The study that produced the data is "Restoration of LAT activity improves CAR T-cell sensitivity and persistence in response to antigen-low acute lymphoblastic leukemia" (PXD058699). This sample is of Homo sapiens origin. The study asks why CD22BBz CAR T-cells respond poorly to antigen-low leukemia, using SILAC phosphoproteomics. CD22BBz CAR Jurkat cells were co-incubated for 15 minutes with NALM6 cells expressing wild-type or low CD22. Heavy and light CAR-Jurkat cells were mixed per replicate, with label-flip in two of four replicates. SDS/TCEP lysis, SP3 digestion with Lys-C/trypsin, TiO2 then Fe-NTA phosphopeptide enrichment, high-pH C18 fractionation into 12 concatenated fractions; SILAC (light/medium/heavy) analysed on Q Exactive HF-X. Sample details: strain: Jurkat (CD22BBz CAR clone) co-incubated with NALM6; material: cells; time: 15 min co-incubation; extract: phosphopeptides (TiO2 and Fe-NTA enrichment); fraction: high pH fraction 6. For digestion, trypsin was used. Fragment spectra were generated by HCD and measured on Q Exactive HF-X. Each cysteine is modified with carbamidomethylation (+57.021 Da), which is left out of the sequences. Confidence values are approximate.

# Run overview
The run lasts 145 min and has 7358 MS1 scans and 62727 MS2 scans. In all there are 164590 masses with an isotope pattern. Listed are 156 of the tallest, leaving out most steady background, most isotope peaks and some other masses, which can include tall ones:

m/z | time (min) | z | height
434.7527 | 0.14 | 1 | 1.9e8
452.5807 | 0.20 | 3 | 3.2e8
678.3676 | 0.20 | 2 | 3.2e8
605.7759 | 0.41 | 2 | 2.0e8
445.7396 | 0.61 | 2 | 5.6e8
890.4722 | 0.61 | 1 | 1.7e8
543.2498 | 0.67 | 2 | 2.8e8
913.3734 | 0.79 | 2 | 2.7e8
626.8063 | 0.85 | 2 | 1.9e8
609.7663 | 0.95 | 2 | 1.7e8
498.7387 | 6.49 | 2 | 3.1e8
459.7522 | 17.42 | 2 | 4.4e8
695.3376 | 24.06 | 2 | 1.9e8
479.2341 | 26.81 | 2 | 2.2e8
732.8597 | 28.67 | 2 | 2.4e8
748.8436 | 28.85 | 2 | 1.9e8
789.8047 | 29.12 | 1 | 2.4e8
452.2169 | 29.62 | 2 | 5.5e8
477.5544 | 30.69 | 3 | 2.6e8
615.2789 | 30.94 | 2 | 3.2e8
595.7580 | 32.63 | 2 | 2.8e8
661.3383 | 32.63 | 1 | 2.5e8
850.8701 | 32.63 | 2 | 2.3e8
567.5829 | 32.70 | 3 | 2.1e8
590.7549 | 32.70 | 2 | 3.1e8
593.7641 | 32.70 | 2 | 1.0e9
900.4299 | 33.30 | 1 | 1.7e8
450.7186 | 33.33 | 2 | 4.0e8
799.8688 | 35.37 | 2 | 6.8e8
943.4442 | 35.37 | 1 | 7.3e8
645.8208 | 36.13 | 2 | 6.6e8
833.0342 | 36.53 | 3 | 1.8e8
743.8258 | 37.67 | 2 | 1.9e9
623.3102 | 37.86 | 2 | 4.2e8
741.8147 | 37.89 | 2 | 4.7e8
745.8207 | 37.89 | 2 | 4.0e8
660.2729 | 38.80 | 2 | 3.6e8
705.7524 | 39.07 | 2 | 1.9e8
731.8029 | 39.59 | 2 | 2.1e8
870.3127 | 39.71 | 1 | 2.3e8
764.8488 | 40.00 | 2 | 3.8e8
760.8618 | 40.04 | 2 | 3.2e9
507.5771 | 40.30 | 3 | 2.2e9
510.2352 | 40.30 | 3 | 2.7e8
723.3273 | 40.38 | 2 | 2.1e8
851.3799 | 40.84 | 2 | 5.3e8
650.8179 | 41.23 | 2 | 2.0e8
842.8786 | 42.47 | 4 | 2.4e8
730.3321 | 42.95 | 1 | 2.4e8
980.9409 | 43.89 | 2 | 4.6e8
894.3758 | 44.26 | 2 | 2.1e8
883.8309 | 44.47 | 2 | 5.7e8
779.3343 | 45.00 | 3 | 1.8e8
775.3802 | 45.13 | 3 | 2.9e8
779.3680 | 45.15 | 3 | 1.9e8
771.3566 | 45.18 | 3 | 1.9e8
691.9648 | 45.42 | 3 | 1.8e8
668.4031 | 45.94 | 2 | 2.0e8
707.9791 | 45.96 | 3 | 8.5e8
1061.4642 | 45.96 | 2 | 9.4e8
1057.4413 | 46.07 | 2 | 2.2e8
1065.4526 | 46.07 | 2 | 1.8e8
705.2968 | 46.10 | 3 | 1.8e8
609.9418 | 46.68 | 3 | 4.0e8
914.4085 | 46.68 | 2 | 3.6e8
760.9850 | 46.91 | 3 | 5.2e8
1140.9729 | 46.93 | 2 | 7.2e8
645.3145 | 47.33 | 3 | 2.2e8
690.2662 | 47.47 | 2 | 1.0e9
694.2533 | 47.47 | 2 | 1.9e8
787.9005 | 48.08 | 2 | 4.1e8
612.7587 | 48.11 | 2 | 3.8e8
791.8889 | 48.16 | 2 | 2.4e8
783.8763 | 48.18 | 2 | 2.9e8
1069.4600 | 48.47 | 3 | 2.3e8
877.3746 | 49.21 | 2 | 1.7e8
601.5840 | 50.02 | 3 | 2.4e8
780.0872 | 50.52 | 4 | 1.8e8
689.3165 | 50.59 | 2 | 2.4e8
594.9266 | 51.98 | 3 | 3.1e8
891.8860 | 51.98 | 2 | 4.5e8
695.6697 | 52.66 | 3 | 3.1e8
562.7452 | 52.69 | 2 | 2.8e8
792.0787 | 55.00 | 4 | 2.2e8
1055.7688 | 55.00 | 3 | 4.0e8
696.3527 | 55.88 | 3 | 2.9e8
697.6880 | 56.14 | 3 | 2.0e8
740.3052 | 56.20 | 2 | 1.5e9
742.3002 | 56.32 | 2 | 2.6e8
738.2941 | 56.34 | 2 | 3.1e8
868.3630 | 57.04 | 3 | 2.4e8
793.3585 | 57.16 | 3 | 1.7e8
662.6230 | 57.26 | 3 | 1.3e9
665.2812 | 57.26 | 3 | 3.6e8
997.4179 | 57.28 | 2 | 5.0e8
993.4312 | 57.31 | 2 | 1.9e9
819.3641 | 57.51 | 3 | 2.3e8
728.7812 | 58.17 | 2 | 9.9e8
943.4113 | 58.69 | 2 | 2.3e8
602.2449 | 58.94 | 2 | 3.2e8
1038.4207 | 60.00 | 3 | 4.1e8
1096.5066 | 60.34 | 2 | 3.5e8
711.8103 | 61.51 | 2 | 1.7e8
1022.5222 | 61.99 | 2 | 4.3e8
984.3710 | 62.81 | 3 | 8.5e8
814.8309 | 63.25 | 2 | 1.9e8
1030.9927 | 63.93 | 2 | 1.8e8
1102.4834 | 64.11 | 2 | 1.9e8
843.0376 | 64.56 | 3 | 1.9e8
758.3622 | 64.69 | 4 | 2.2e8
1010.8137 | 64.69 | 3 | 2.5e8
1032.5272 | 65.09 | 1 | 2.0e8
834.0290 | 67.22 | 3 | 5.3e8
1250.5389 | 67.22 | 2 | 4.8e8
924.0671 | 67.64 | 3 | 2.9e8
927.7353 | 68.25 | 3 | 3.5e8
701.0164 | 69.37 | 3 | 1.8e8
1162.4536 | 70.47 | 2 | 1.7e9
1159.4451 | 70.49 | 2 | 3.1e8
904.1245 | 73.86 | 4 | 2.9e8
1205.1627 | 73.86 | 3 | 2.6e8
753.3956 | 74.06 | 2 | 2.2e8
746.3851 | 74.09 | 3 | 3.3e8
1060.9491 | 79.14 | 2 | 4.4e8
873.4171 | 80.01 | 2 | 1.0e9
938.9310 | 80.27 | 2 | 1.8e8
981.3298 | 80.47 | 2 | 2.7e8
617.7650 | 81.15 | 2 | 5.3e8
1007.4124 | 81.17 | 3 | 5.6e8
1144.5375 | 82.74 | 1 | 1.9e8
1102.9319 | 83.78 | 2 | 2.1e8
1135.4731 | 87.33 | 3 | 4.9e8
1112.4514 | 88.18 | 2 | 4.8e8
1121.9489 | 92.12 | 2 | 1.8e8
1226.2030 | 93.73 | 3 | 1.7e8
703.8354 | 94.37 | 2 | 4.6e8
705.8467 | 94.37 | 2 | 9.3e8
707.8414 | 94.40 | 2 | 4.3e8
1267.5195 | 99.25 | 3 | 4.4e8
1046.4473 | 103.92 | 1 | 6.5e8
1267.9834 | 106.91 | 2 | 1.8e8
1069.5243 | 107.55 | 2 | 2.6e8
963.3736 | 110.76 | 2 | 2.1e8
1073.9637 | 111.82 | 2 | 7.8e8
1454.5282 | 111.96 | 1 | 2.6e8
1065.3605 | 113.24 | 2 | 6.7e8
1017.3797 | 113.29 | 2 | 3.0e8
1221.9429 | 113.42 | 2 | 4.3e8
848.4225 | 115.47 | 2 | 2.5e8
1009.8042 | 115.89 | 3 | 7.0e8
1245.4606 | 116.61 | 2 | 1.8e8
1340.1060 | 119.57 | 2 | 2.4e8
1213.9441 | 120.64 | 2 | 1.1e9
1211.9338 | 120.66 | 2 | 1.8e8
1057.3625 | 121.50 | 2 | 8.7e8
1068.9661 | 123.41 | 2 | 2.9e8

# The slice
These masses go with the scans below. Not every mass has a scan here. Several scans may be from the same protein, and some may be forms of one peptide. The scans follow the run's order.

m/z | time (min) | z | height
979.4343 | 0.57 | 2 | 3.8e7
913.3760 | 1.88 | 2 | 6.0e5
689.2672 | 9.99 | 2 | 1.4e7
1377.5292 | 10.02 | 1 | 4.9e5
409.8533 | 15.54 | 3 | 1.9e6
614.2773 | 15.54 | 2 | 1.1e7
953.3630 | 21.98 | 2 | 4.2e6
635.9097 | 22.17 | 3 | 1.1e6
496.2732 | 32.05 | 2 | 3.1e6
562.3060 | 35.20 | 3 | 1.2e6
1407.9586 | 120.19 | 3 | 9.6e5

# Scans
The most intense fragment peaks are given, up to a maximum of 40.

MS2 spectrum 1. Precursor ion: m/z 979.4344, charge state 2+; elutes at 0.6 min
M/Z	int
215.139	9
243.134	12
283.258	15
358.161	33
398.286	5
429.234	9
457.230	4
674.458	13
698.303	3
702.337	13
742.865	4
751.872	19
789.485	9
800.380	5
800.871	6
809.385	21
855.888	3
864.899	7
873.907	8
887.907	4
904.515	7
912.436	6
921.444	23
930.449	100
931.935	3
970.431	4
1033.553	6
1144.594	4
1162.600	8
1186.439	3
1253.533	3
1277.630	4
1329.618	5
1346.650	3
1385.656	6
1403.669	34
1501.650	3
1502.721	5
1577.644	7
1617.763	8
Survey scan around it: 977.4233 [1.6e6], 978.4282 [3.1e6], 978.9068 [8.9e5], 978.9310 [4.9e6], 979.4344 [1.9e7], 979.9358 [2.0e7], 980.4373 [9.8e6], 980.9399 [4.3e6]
Peaks accounted for:
283.258	y2 +K(+4.03)K(+4.03)
398.286	y3 +D
674.458	y6 +SGK(+4.03)
789.485	y7 +D
904.515	y8 +D
1033.553	y9 +E
1162.600	y10 +E
1277.630	y11 +D
1501.650	y13 +GS(+79.97)
243.134	b2 +IE
358.161	b3 +D
457.230	b4 +V
1144.594	y10-18
1346.650	y12-98
1403.669	y13-98
702.337	y13-98(2+)
751.872	y14-98(2+)
1617.763	y15-98
809.385	y15-98(2+)
873.907	y16-98(2+)
698.303	b7-98
1186.439	b11-98
1577.644	b15-98
215.139	a2
429.234	a4
930.449	precursor-98(2+)
970.431	precursor-18(2+)
Candidate: IEDVGS(+79.97)DEEDDSGK(+4.03)DK(+4.03)K(+4.03) [0.99]
Source protein: Heat shock protein HSP 90-beta (HSP90AB1, P08238) (or a close relative)

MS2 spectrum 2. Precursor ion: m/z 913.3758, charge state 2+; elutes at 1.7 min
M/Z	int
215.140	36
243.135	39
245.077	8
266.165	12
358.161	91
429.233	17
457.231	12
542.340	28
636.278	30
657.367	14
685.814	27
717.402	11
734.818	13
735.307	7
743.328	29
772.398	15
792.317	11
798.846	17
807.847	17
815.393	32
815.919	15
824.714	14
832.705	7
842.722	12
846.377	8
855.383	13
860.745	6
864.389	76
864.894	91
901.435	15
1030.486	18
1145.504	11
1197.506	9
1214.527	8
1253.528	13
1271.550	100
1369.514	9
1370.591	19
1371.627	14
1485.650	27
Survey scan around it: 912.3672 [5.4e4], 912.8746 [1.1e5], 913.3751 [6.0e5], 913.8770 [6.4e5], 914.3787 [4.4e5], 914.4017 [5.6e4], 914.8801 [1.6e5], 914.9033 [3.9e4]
Against scan 1, the neutral mass is about 132.12 Da lighter. Shared peaks include that scan's b2, b3 and b4. Shifted by that mass: scan 1's y3 to 266.165 (y2 here), y6 to 542.340 (y5 here), y7 to 657.367 (y6 here), y8 to 772.398 (y7 here), y9 to 901.435 (y8 here).
Peaks accounted for:
266.165	y2 +DK(+4.03)
542.340	y5 +SGK(+4.03)
657.367	y6 +D
772.398	y7 +D
901.435	y8 +E
1030.486	y9 +E
1145.504	y10 +D
1369.514	y12 +GS(+79.97)
792.317	y14(2+) +DV
243.135	b2 +IE
358.161	b3 +D
457.231	b4 +V
1214.527	y11-98
1271.550	y12-98
636.278	y12-98(2+)
685.814	y13-98(2+)
1485.650	y14-98
743.328	y14-98(2+)
807.847	y15-98(2+)
215.140	a2
429.233	a4
864.389	precursor-98(2+)
245.077	internal ED
864.894	precursor-98(2+) 13C
Candidate: IEDVGS(+79.97)DEEDDSGK(+4.03)DK(+4.03) [0.99]
Source protein: Heat shock protein HSP 90-beta (HSP90AB1, P08238) (or a close relative)

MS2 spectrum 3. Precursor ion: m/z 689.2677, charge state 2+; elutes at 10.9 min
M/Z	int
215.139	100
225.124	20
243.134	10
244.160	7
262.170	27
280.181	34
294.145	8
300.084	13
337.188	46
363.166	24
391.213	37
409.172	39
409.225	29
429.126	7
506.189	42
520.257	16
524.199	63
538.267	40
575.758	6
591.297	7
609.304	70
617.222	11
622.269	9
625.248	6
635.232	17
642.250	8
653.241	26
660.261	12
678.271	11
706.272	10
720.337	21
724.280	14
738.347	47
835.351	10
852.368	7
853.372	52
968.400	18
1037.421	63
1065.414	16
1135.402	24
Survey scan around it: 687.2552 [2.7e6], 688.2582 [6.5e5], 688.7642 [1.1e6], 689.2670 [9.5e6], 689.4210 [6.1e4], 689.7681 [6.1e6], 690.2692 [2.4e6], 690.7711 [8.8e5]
Peaks accounted for:
280.181	y2 +EK(+4.03)
409.225	y3 +E
538.267	y4 +E
609.304	y5 +A
738.347	y6 +E
853.372	y7 +D
968.400	y8 +D
1135.402	y9 +S(+79.97)
243.134	b2 +EI
262.170	y2-18
391.213	y3-18
520.257	y4-18
591.297	y5-18
720.337	y6-18
1037.421	y9-98
575.758	y10-98(2+)
225.124	b2-18
215.139	a2
Candidate: EIS(+79.97)DDEAEEEK(+4.03) [0.99]
Source protein: Heat shock protein HSP 90-beta (HSP90AB1, P08238) (or a close relative)

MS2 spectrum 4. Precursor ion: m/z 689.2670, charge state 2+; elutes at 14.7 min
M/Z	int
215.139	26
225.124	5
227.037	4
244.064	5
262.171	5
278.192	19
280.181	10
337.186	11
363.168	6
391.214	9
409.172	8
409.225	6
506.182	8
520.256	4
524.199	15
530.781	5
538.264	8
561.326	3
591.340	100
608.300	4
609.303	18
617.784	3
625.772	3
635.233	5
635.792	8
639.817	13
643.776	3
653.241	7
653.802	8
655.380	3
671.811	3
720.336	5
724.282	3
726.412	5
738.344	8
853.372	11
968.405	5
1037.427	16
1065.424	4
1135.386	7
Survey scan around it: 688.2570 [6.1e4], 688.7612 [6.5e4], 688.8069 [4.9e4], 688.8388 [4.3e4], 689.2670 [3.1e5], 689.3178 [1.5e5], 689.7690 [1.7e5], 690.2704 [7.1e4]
Same precursor as scan 3, but 4 min later. The peaks in common include that scan's y2, y3, y4, y5, y6, y7, y8 and y9.
Peaks accounted for:
280.181	y2 +EK(+4.03)
409.225	y3 +E
538.264	y4 +E
609.303	y5 +A
738.344	y6 +E
853.372	y7 +D
968.405	y8 +D
1135.386	y9 +S(+79.97)
262.171	y2-18
391.214	y3-18
520.256	y4-18
720.336	y6-18
1037.427	y9-98
225.124	b2-18
215.139	a2
Candidate: EIS(+79.97)DDEAEEEK(+4.03) [0.99]
Source protein: Heat shock protein HSP 90-beta (HSP90AB1, P08238) (or a close relative)

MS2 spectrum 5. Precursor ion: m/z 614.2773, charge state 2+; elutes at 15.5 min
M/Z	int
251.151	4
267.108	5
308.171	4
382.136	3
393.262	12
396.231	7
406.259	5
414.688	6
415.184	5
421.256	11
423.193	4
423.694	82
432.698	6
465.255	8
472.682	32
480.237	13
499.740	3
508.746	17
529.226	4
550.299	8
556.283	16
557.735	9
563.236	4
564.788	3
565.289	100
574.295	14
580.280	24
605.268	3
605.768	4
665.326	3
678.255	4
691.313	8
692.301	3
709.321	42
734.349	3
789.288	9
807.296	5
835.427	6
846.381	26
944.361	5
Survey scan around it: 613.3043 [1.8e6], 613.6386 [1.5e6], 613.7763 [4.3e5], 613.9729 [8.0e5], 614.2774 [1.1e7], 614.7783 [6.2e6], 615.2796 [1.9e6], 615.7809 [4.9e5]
Peaks accounted for:
396.231	y3 +TNR(+6.02)
678.255	y5 +DS(+79.97)
807.296	y6 +E
944.361	y7 +H
472.682	y7(2+)
529.226	y8(2+) +I
557.735	y9(2+) +G
421.256	b4
550.299	b5 +E
665.326	b6 +D
465.255	y4-98
580.280	y5-98
709.321	y6-98
789.288	y6-18
846.381	y7-98
423.694	y7-98(2+)
480.237	y8-98(2+)
508.746	y9-98(2+)
734.349	b7-98
393.262	a4
565.289	precursor-98(2+)
605.268	precursor-18(2+)
605.768	precursor-17(2+)
251.151	internal IH
267.108	internal HE
308.171	internal GIH
382.136	internal HED
Candidate: LGIHEDS(+79.97)TNR(+6.02) [0.98]
Source protein: Heat shock protein HSP 90-beta (HSP90AB1, P08238)

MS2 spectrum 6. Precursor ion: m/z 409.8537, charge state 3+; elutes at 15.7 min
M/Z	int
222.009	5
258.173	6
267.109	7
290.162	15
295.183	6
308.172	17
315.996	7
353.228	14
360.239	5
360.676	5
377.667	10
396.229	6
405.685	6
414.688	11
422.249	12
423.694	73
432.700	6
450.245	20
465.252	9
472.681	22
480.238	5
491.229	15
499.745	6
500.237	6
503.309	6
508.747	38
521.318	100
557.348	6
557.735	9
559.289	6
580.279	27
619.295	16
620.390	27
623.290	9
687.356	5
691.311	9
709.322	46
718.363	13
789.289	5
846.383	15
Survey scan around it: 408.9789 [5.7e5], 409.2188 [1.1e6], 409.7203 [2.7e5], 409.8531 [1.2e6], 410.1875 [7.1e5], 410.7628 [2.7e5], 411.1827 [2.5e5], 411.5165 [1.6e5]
Same neutral mass as scan 5, in a different charge state and at about the same time. Recurring here: scan 5's y3, y7(2+) and y9(2+).
Peaks accounted for:
295.183	y2 +NR(+6.02)
396.229	y3 +T
472.681	y7(2+)
557.735	y9(2+) +GI
465.252	y4-98
580.279	y5-98
709.322	y6-98
789.289	y6-18
846.383	y7-98
423.694	y7-98(2+)
480.238	y8-98(2+)
508.747	y9-98(2+)
267.109	internal HE
308.172	internal GIH
Candidate: LGIHEDS(+79.97)TNR(+6.02) [0.95]
Source protein: Heat shock protein HSP 90-beta (HSP90AB1, P08238)

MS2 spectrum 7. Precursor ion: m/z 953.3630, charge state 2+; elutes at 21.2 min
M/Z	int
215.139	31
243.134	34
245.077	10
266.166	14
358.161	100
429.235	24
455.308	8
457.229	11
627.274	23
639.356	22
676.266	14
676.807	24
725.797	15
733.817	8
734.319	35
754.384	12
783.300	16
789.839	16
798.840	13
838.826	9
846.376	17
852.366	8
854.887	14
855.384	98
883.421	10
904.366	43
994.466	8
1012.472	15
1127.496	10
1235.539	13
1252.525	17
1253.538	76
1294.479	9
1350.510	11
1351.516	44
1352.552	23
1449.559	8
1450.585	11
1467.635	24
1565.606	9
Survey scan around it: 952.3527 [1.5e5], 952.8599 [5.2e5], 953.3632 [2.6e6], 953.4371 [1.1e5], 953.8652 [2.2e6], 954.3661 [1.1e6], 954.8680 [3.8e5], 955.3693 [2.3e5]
Relative to scan 2, the neutral mass is about 79.97 Da heavier. The peaks in common include that scan's b2, b3, b4 and y2. Shifted by that mass: that scan's y7 to 852.366.
Peaks accounted for:
266.166	y2 +DK(+4.03)
455.308	y4 +GK(+4.03)
852.366	y7 +DDS(+79.97)
243.134	b2 +IE
358.161	b3 +D
457.229	b4 +V
639.356	y6-98
754.384	y7-98
883.421	y8-98
1012.472	y9-98
1127.496	y10-98
1351.516	y12-98
676.266	y12-98(2+)
1450.585	y13-98
725.797	y13-98(2+)
1565.606	y14-98
215.139	a2
429.235	a4
904.366	precursor-98(2+)
245.077	internal ED
Candidate: IEDVGS(+79.97)DEEDDS(+79.97)GK(+4.03)DK(+4.03) [0.99]
Source protein: Heat shock protein HSP 90-beta (HSP90AB1, P08238) (or a close relative)

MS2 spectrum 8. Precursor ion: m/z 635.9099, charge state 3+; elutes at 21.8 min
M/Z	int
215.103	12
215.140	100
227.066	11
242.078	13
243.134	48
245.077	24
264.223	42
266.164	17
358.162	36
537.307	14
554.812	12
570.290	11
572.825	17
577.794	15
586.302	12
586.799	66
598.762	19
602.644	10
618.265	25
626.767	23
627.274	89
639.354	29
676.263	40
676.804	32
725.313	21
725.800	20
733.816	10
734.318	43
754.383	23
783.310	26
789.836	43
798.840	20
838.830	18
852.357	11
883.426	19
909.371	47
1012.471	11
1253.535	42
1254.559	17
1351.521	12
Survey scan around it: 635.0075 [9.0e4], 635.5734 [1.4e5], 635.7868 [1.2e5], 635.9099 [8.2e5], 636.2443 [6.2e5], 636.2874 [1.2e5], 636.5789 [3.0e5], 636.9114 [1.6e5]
The same neutral mass as scan 7, at another charge. Recurring here: that scan's b2, b3, y2 and y7.
Peaks accounted for:
266.164	y2 +DK(+4.03)
852.357	y7
243.134	b2 +IE
358.162	b3 +D
639.354	y6-98
754.383	y7-98
883.426	y8-98
1012.471	y9-98
1351.521	y12-98
676.263	y12-98(2+)
725.800	y13-98(2+)
783.310	y14-98(2+)
215.140	a2
Candidate: IEDVGS(+79.97)DEEDDS(+79.97)GK(+4.03)DK(+4.03) [0.99]
Source protein: Heat shock protein HSP 90-beta (HSP90AB1, P08238) (or a close relative)

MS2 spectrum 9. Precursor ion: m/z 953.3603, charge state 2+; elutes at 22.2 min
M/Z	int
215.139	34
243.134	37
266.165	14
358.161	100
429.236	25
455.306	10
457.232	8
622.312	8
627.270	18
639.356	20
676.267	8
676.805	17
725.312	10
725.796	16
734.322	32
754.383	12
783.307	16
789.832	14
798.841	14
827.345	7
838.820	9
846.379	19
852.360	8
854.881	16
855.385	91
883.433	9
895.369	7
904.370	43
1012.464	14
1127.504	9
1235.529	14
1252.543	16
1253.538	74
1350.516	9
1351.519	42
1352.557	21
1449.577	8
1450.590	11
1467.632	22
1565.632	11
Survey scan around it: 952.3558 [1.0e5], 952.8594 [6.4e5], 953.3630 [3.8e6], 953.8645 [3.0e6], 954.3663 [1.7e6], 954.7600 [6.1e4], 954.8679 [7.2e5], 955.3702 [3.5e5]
Same neutral mass as scan 8, in a different charge state and at about the same time. Shared peaks include that scan's b2, b3, y2 and y7.
Peaks accounted for:
266.165	y2 +DK(+4.03)
455.306	y4 +GK(+4.03)
622.312	y5 +S(+79.97)
852.360	y7 +DD
243.134	b2 +IE
358.161	b3 +D
457.232	b4 +V
639.356	y6-98
754.383	y7-98
883.433	y8-98
1012.464	y9-98
1127.504	y10-98
1351.519	y12-98
676.267	y12-98(2+)
1450.590	y13-98
725.796	y13-98(2+)
783.307	y14-98(2+)
827.345	b8-98
215.139	a2
429.236	a4
904.370	precursor-98(2+)
Candidate: IEDVGS(+79.97)DEEDDS(+79.97)GK(+4.03)DK(+4.03) [0.99]
Source protein: Heat shock protein HSP 90-beta (HSP90AB1, P08238) (or a close relative)

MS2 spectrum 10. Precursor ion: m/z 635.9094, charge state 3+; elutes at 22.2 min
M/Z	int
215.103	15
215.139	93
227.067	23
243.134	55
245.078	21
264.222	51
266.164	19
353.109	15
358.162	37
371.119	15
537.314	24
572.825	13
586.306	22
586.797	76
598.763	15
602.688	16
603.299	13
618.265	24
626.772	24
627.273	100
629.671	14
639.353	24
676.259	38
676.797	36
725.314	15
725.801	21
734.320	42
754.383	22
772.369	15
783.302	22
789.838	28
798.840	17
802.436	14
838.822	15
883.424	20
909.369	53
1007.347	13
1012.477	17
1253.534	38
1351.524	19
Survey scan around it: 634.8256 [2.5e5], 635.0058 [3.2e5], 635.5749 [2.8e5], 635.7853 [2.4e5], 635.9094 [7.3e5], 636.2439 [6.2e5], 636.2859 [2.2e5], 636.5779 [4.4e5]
The same neutral mass as scan 9, in a different charge state and at about the same time. Recurring here: scan 9's b2, b3 and y2.
Peaks accounted for:
266.164	y2 +DK(+4.03)
243.134	b2 +IE
358.162	b3 +D
639.353	y6-98
754.383	y7-98
883.424	y8-98
1012.477	y9-98
1351.524	y12-98
676.259	y12-98(2+)
725.801	y13-98(2+)
783.302	y14-98(2+)
215.139	a2
Candidate: IEDVGS(+79.97)DEEDDS(+79.97)GK(+4.03)DK(+4.03) [0.99]
Source protein: Heat shock protein HSP 90-beta (HSP90AB1, P08238) (or a close relative)

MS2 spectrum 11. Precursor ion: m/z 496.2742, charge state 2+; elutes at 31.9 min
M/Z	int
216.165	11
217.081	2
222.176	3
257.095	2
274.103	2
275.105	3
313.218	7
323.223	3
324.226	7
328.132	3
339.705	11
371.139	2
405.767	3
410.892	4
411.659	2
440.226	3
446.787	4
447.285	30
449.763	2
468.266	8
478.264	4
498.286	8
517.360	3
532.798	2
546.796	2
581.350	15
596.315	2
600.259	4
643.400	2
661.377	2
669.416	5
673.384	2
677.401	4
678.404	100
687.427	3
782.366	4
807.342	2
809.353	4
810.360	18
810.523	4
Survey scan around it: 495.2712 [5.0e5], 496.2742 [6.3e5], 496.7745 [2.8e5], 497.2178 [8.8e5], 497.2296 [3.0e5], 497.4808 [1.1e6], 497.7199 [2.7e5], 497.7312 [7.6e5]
Peaks accounted for:
468.266	y3 +WTR(+6.02)
581.350	y4 +I
678.404	y5 +P
339.705	y5(2+)
810.523	y6 +K(+4.03)
405.767	y6(2+)
661.377	y5-17
216.165	b2-98
313.218	b3-98
447.285	precursor-98(2+)
Candidate: T(+79.97)K(+4.03)PIWTR(+6.02) [0.98]
Source protein: Heat shock protein HSP 90-beta (HSP90AB1, P08238) (or a close relative)

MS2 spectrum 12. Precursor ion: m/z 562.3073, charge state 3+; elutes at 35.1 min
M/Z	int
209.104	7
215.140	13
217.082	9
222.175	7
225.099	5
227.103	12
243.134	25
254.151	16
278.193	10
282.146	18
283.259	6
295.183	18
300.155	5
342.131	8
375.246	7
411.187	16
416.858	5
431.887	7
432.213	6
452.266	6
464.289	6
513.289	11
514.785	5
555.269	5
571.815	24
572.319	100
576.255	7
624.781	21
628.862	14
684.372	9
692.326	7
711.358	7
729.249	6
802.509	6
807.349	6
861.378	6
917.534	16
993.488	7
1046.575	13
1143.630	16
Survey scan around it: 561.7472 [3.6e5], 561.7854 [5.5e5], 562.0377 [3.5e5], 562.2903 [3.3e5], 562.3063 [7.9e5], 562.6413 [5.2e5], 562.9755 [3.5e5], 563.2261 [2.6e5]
Peaks accounted for:
283.259	y2 +K(+4.03)K(+4.03)
802.509	y6
917.534	y7 +D
1046.575	y8 +E
1143.630	y9 +P
572.319	y9(2+)
628.862	y10(2+) +L
300.155	b3 +EGL
514.785	y8-18(2+)
684.372	y11-18(2+)
282.146	b3-18
411.187	b4-18
215.140	internal LE-28
227.103	internal PE
243.134	internal LE
342.131	internal PED
Candidate: EGLELPEDEEEK(+4.03)K(+4.03)K(+4.03) [0.99]
Source protein: Heat shock protein HSP 90-beta (HSP90AB1, P08238) (or a close relative)

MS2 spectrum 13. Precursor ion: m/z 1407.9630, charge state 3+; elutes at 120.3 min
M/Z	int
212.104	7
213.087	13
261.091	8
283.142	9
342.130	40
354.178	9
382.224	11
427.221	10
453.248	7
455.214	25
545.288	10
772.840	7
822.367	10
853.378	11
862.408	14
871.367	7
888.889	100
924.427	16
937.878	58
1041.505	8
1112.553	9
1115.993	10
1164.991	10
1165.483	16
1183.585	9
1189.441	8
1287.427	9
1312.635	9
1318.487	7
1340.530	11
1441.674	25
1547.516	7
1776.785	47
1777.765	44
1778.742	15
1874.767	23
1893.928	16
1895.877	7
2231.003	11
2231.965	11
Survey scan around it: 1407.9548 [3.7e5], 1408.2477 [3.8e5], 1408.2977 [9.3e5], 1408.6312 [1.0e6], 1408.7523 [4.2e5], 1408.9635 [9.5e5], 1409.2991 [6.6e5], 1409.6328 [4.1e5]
Peaks accounted for:
1874.767	y16
937.878	y16(2+)
1164.991	y20(2+)
1041.505	b10
1112.553	b11 +A
1183.585	b12 +A
1312.635	b13 +E
1441.674	b14 +E
1893.928	b19
853.378	y7-98
1340.530	y12-98
1776.785	y16-98
888.889	y16-98(2+)
2231.003	y20-98
1115.993	y20-98(2+)
924.427	b9-18
212.104	internal PN
213.087	internal PD
261.091	internal ME
283.142	internal PNA
342.130	internal PDE
354.178	internal PNAA
453.248	internal PNAAV
455.214	internal PDEI
1165.483	y20(2+) 13C
Candidate: LGLGIDEDEVAAEEPNAAVPDEIPPLEGDEDAS(+79.97)R(+6.02)MEEVD [0.60]
Source protein: Heat shock protein HSP 90-beta (HSP90AB1, P08238), if the peptide is right

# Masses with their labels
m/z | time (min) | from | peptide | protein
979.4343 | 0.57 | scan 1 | IEDVGS(+79.97)DEEDDSGK(+4.03)DK(+4.03)K(+4.03) | HSP90AB1 (or a close relative)
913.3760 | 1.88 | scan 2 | IEDVGS(+79.97)DEEDDSGK(+4.03)DK(+4.03) | HSP90AB1 (or a close relative)
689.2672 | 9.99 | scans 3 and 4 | EIS(+79.97)DDEAEEEK(+4.03) | HSP90AB1 (or a close relative)
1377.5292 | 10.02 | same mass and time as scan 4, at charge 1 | EIS(+79.97)DDEAEEEK(+4.03) | HSP90AB1 (or a close relative)
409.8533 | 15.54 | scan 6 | LGIHEDS(+79.97)TNR(+6.02) | HSP90AB1
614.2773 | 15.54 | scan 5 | LGIHEDS(+79.97)TNR(+6.02) | HSP90AB1
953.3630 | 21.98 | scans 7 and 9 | IEDVGS(+79.97)DEEDDS(+79.97)GK(+4.03)DK(+4.03) | HSP90AB1 (or a close relative)
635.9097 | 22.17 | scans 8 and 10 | IEDVGS(+79.97)DEEDDS(+79.97)GK(+4.03)DK(+4.03) | HSP90AB1 (or a close relative)
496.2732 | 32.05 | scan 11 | T(+79.97)K(+4.03)PIWTR(+6.02) | HSP90AB1 (or a close relative)
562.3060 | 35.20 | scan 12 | EGLELPEDEEEK(+4.03)K(+4.03)K(+4.03) | HSP90AB1 (or a close relative)
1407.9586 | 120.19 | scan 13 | LGLGIDEDEVAAEEPNAAVPDEIPPLEGDEDAS(+79.97)R(+6.02)MEEVD (uncertain) | HSP90AB1, if the peptide is right

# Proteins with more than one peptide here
- Scans 1, 2, 3, 4, 5, 6, 7, 8, 9, 10, 11 and 12: 6 peptides of Heat shock protein HSP 90-beta (HSP90AB1, P08238). These scans cover residues 224-234, 250-266, 285-291, 439-448 and 539-552 of its 724 residues. 5 of the peptides could also come from a close relative. Scan 13 may belong here too.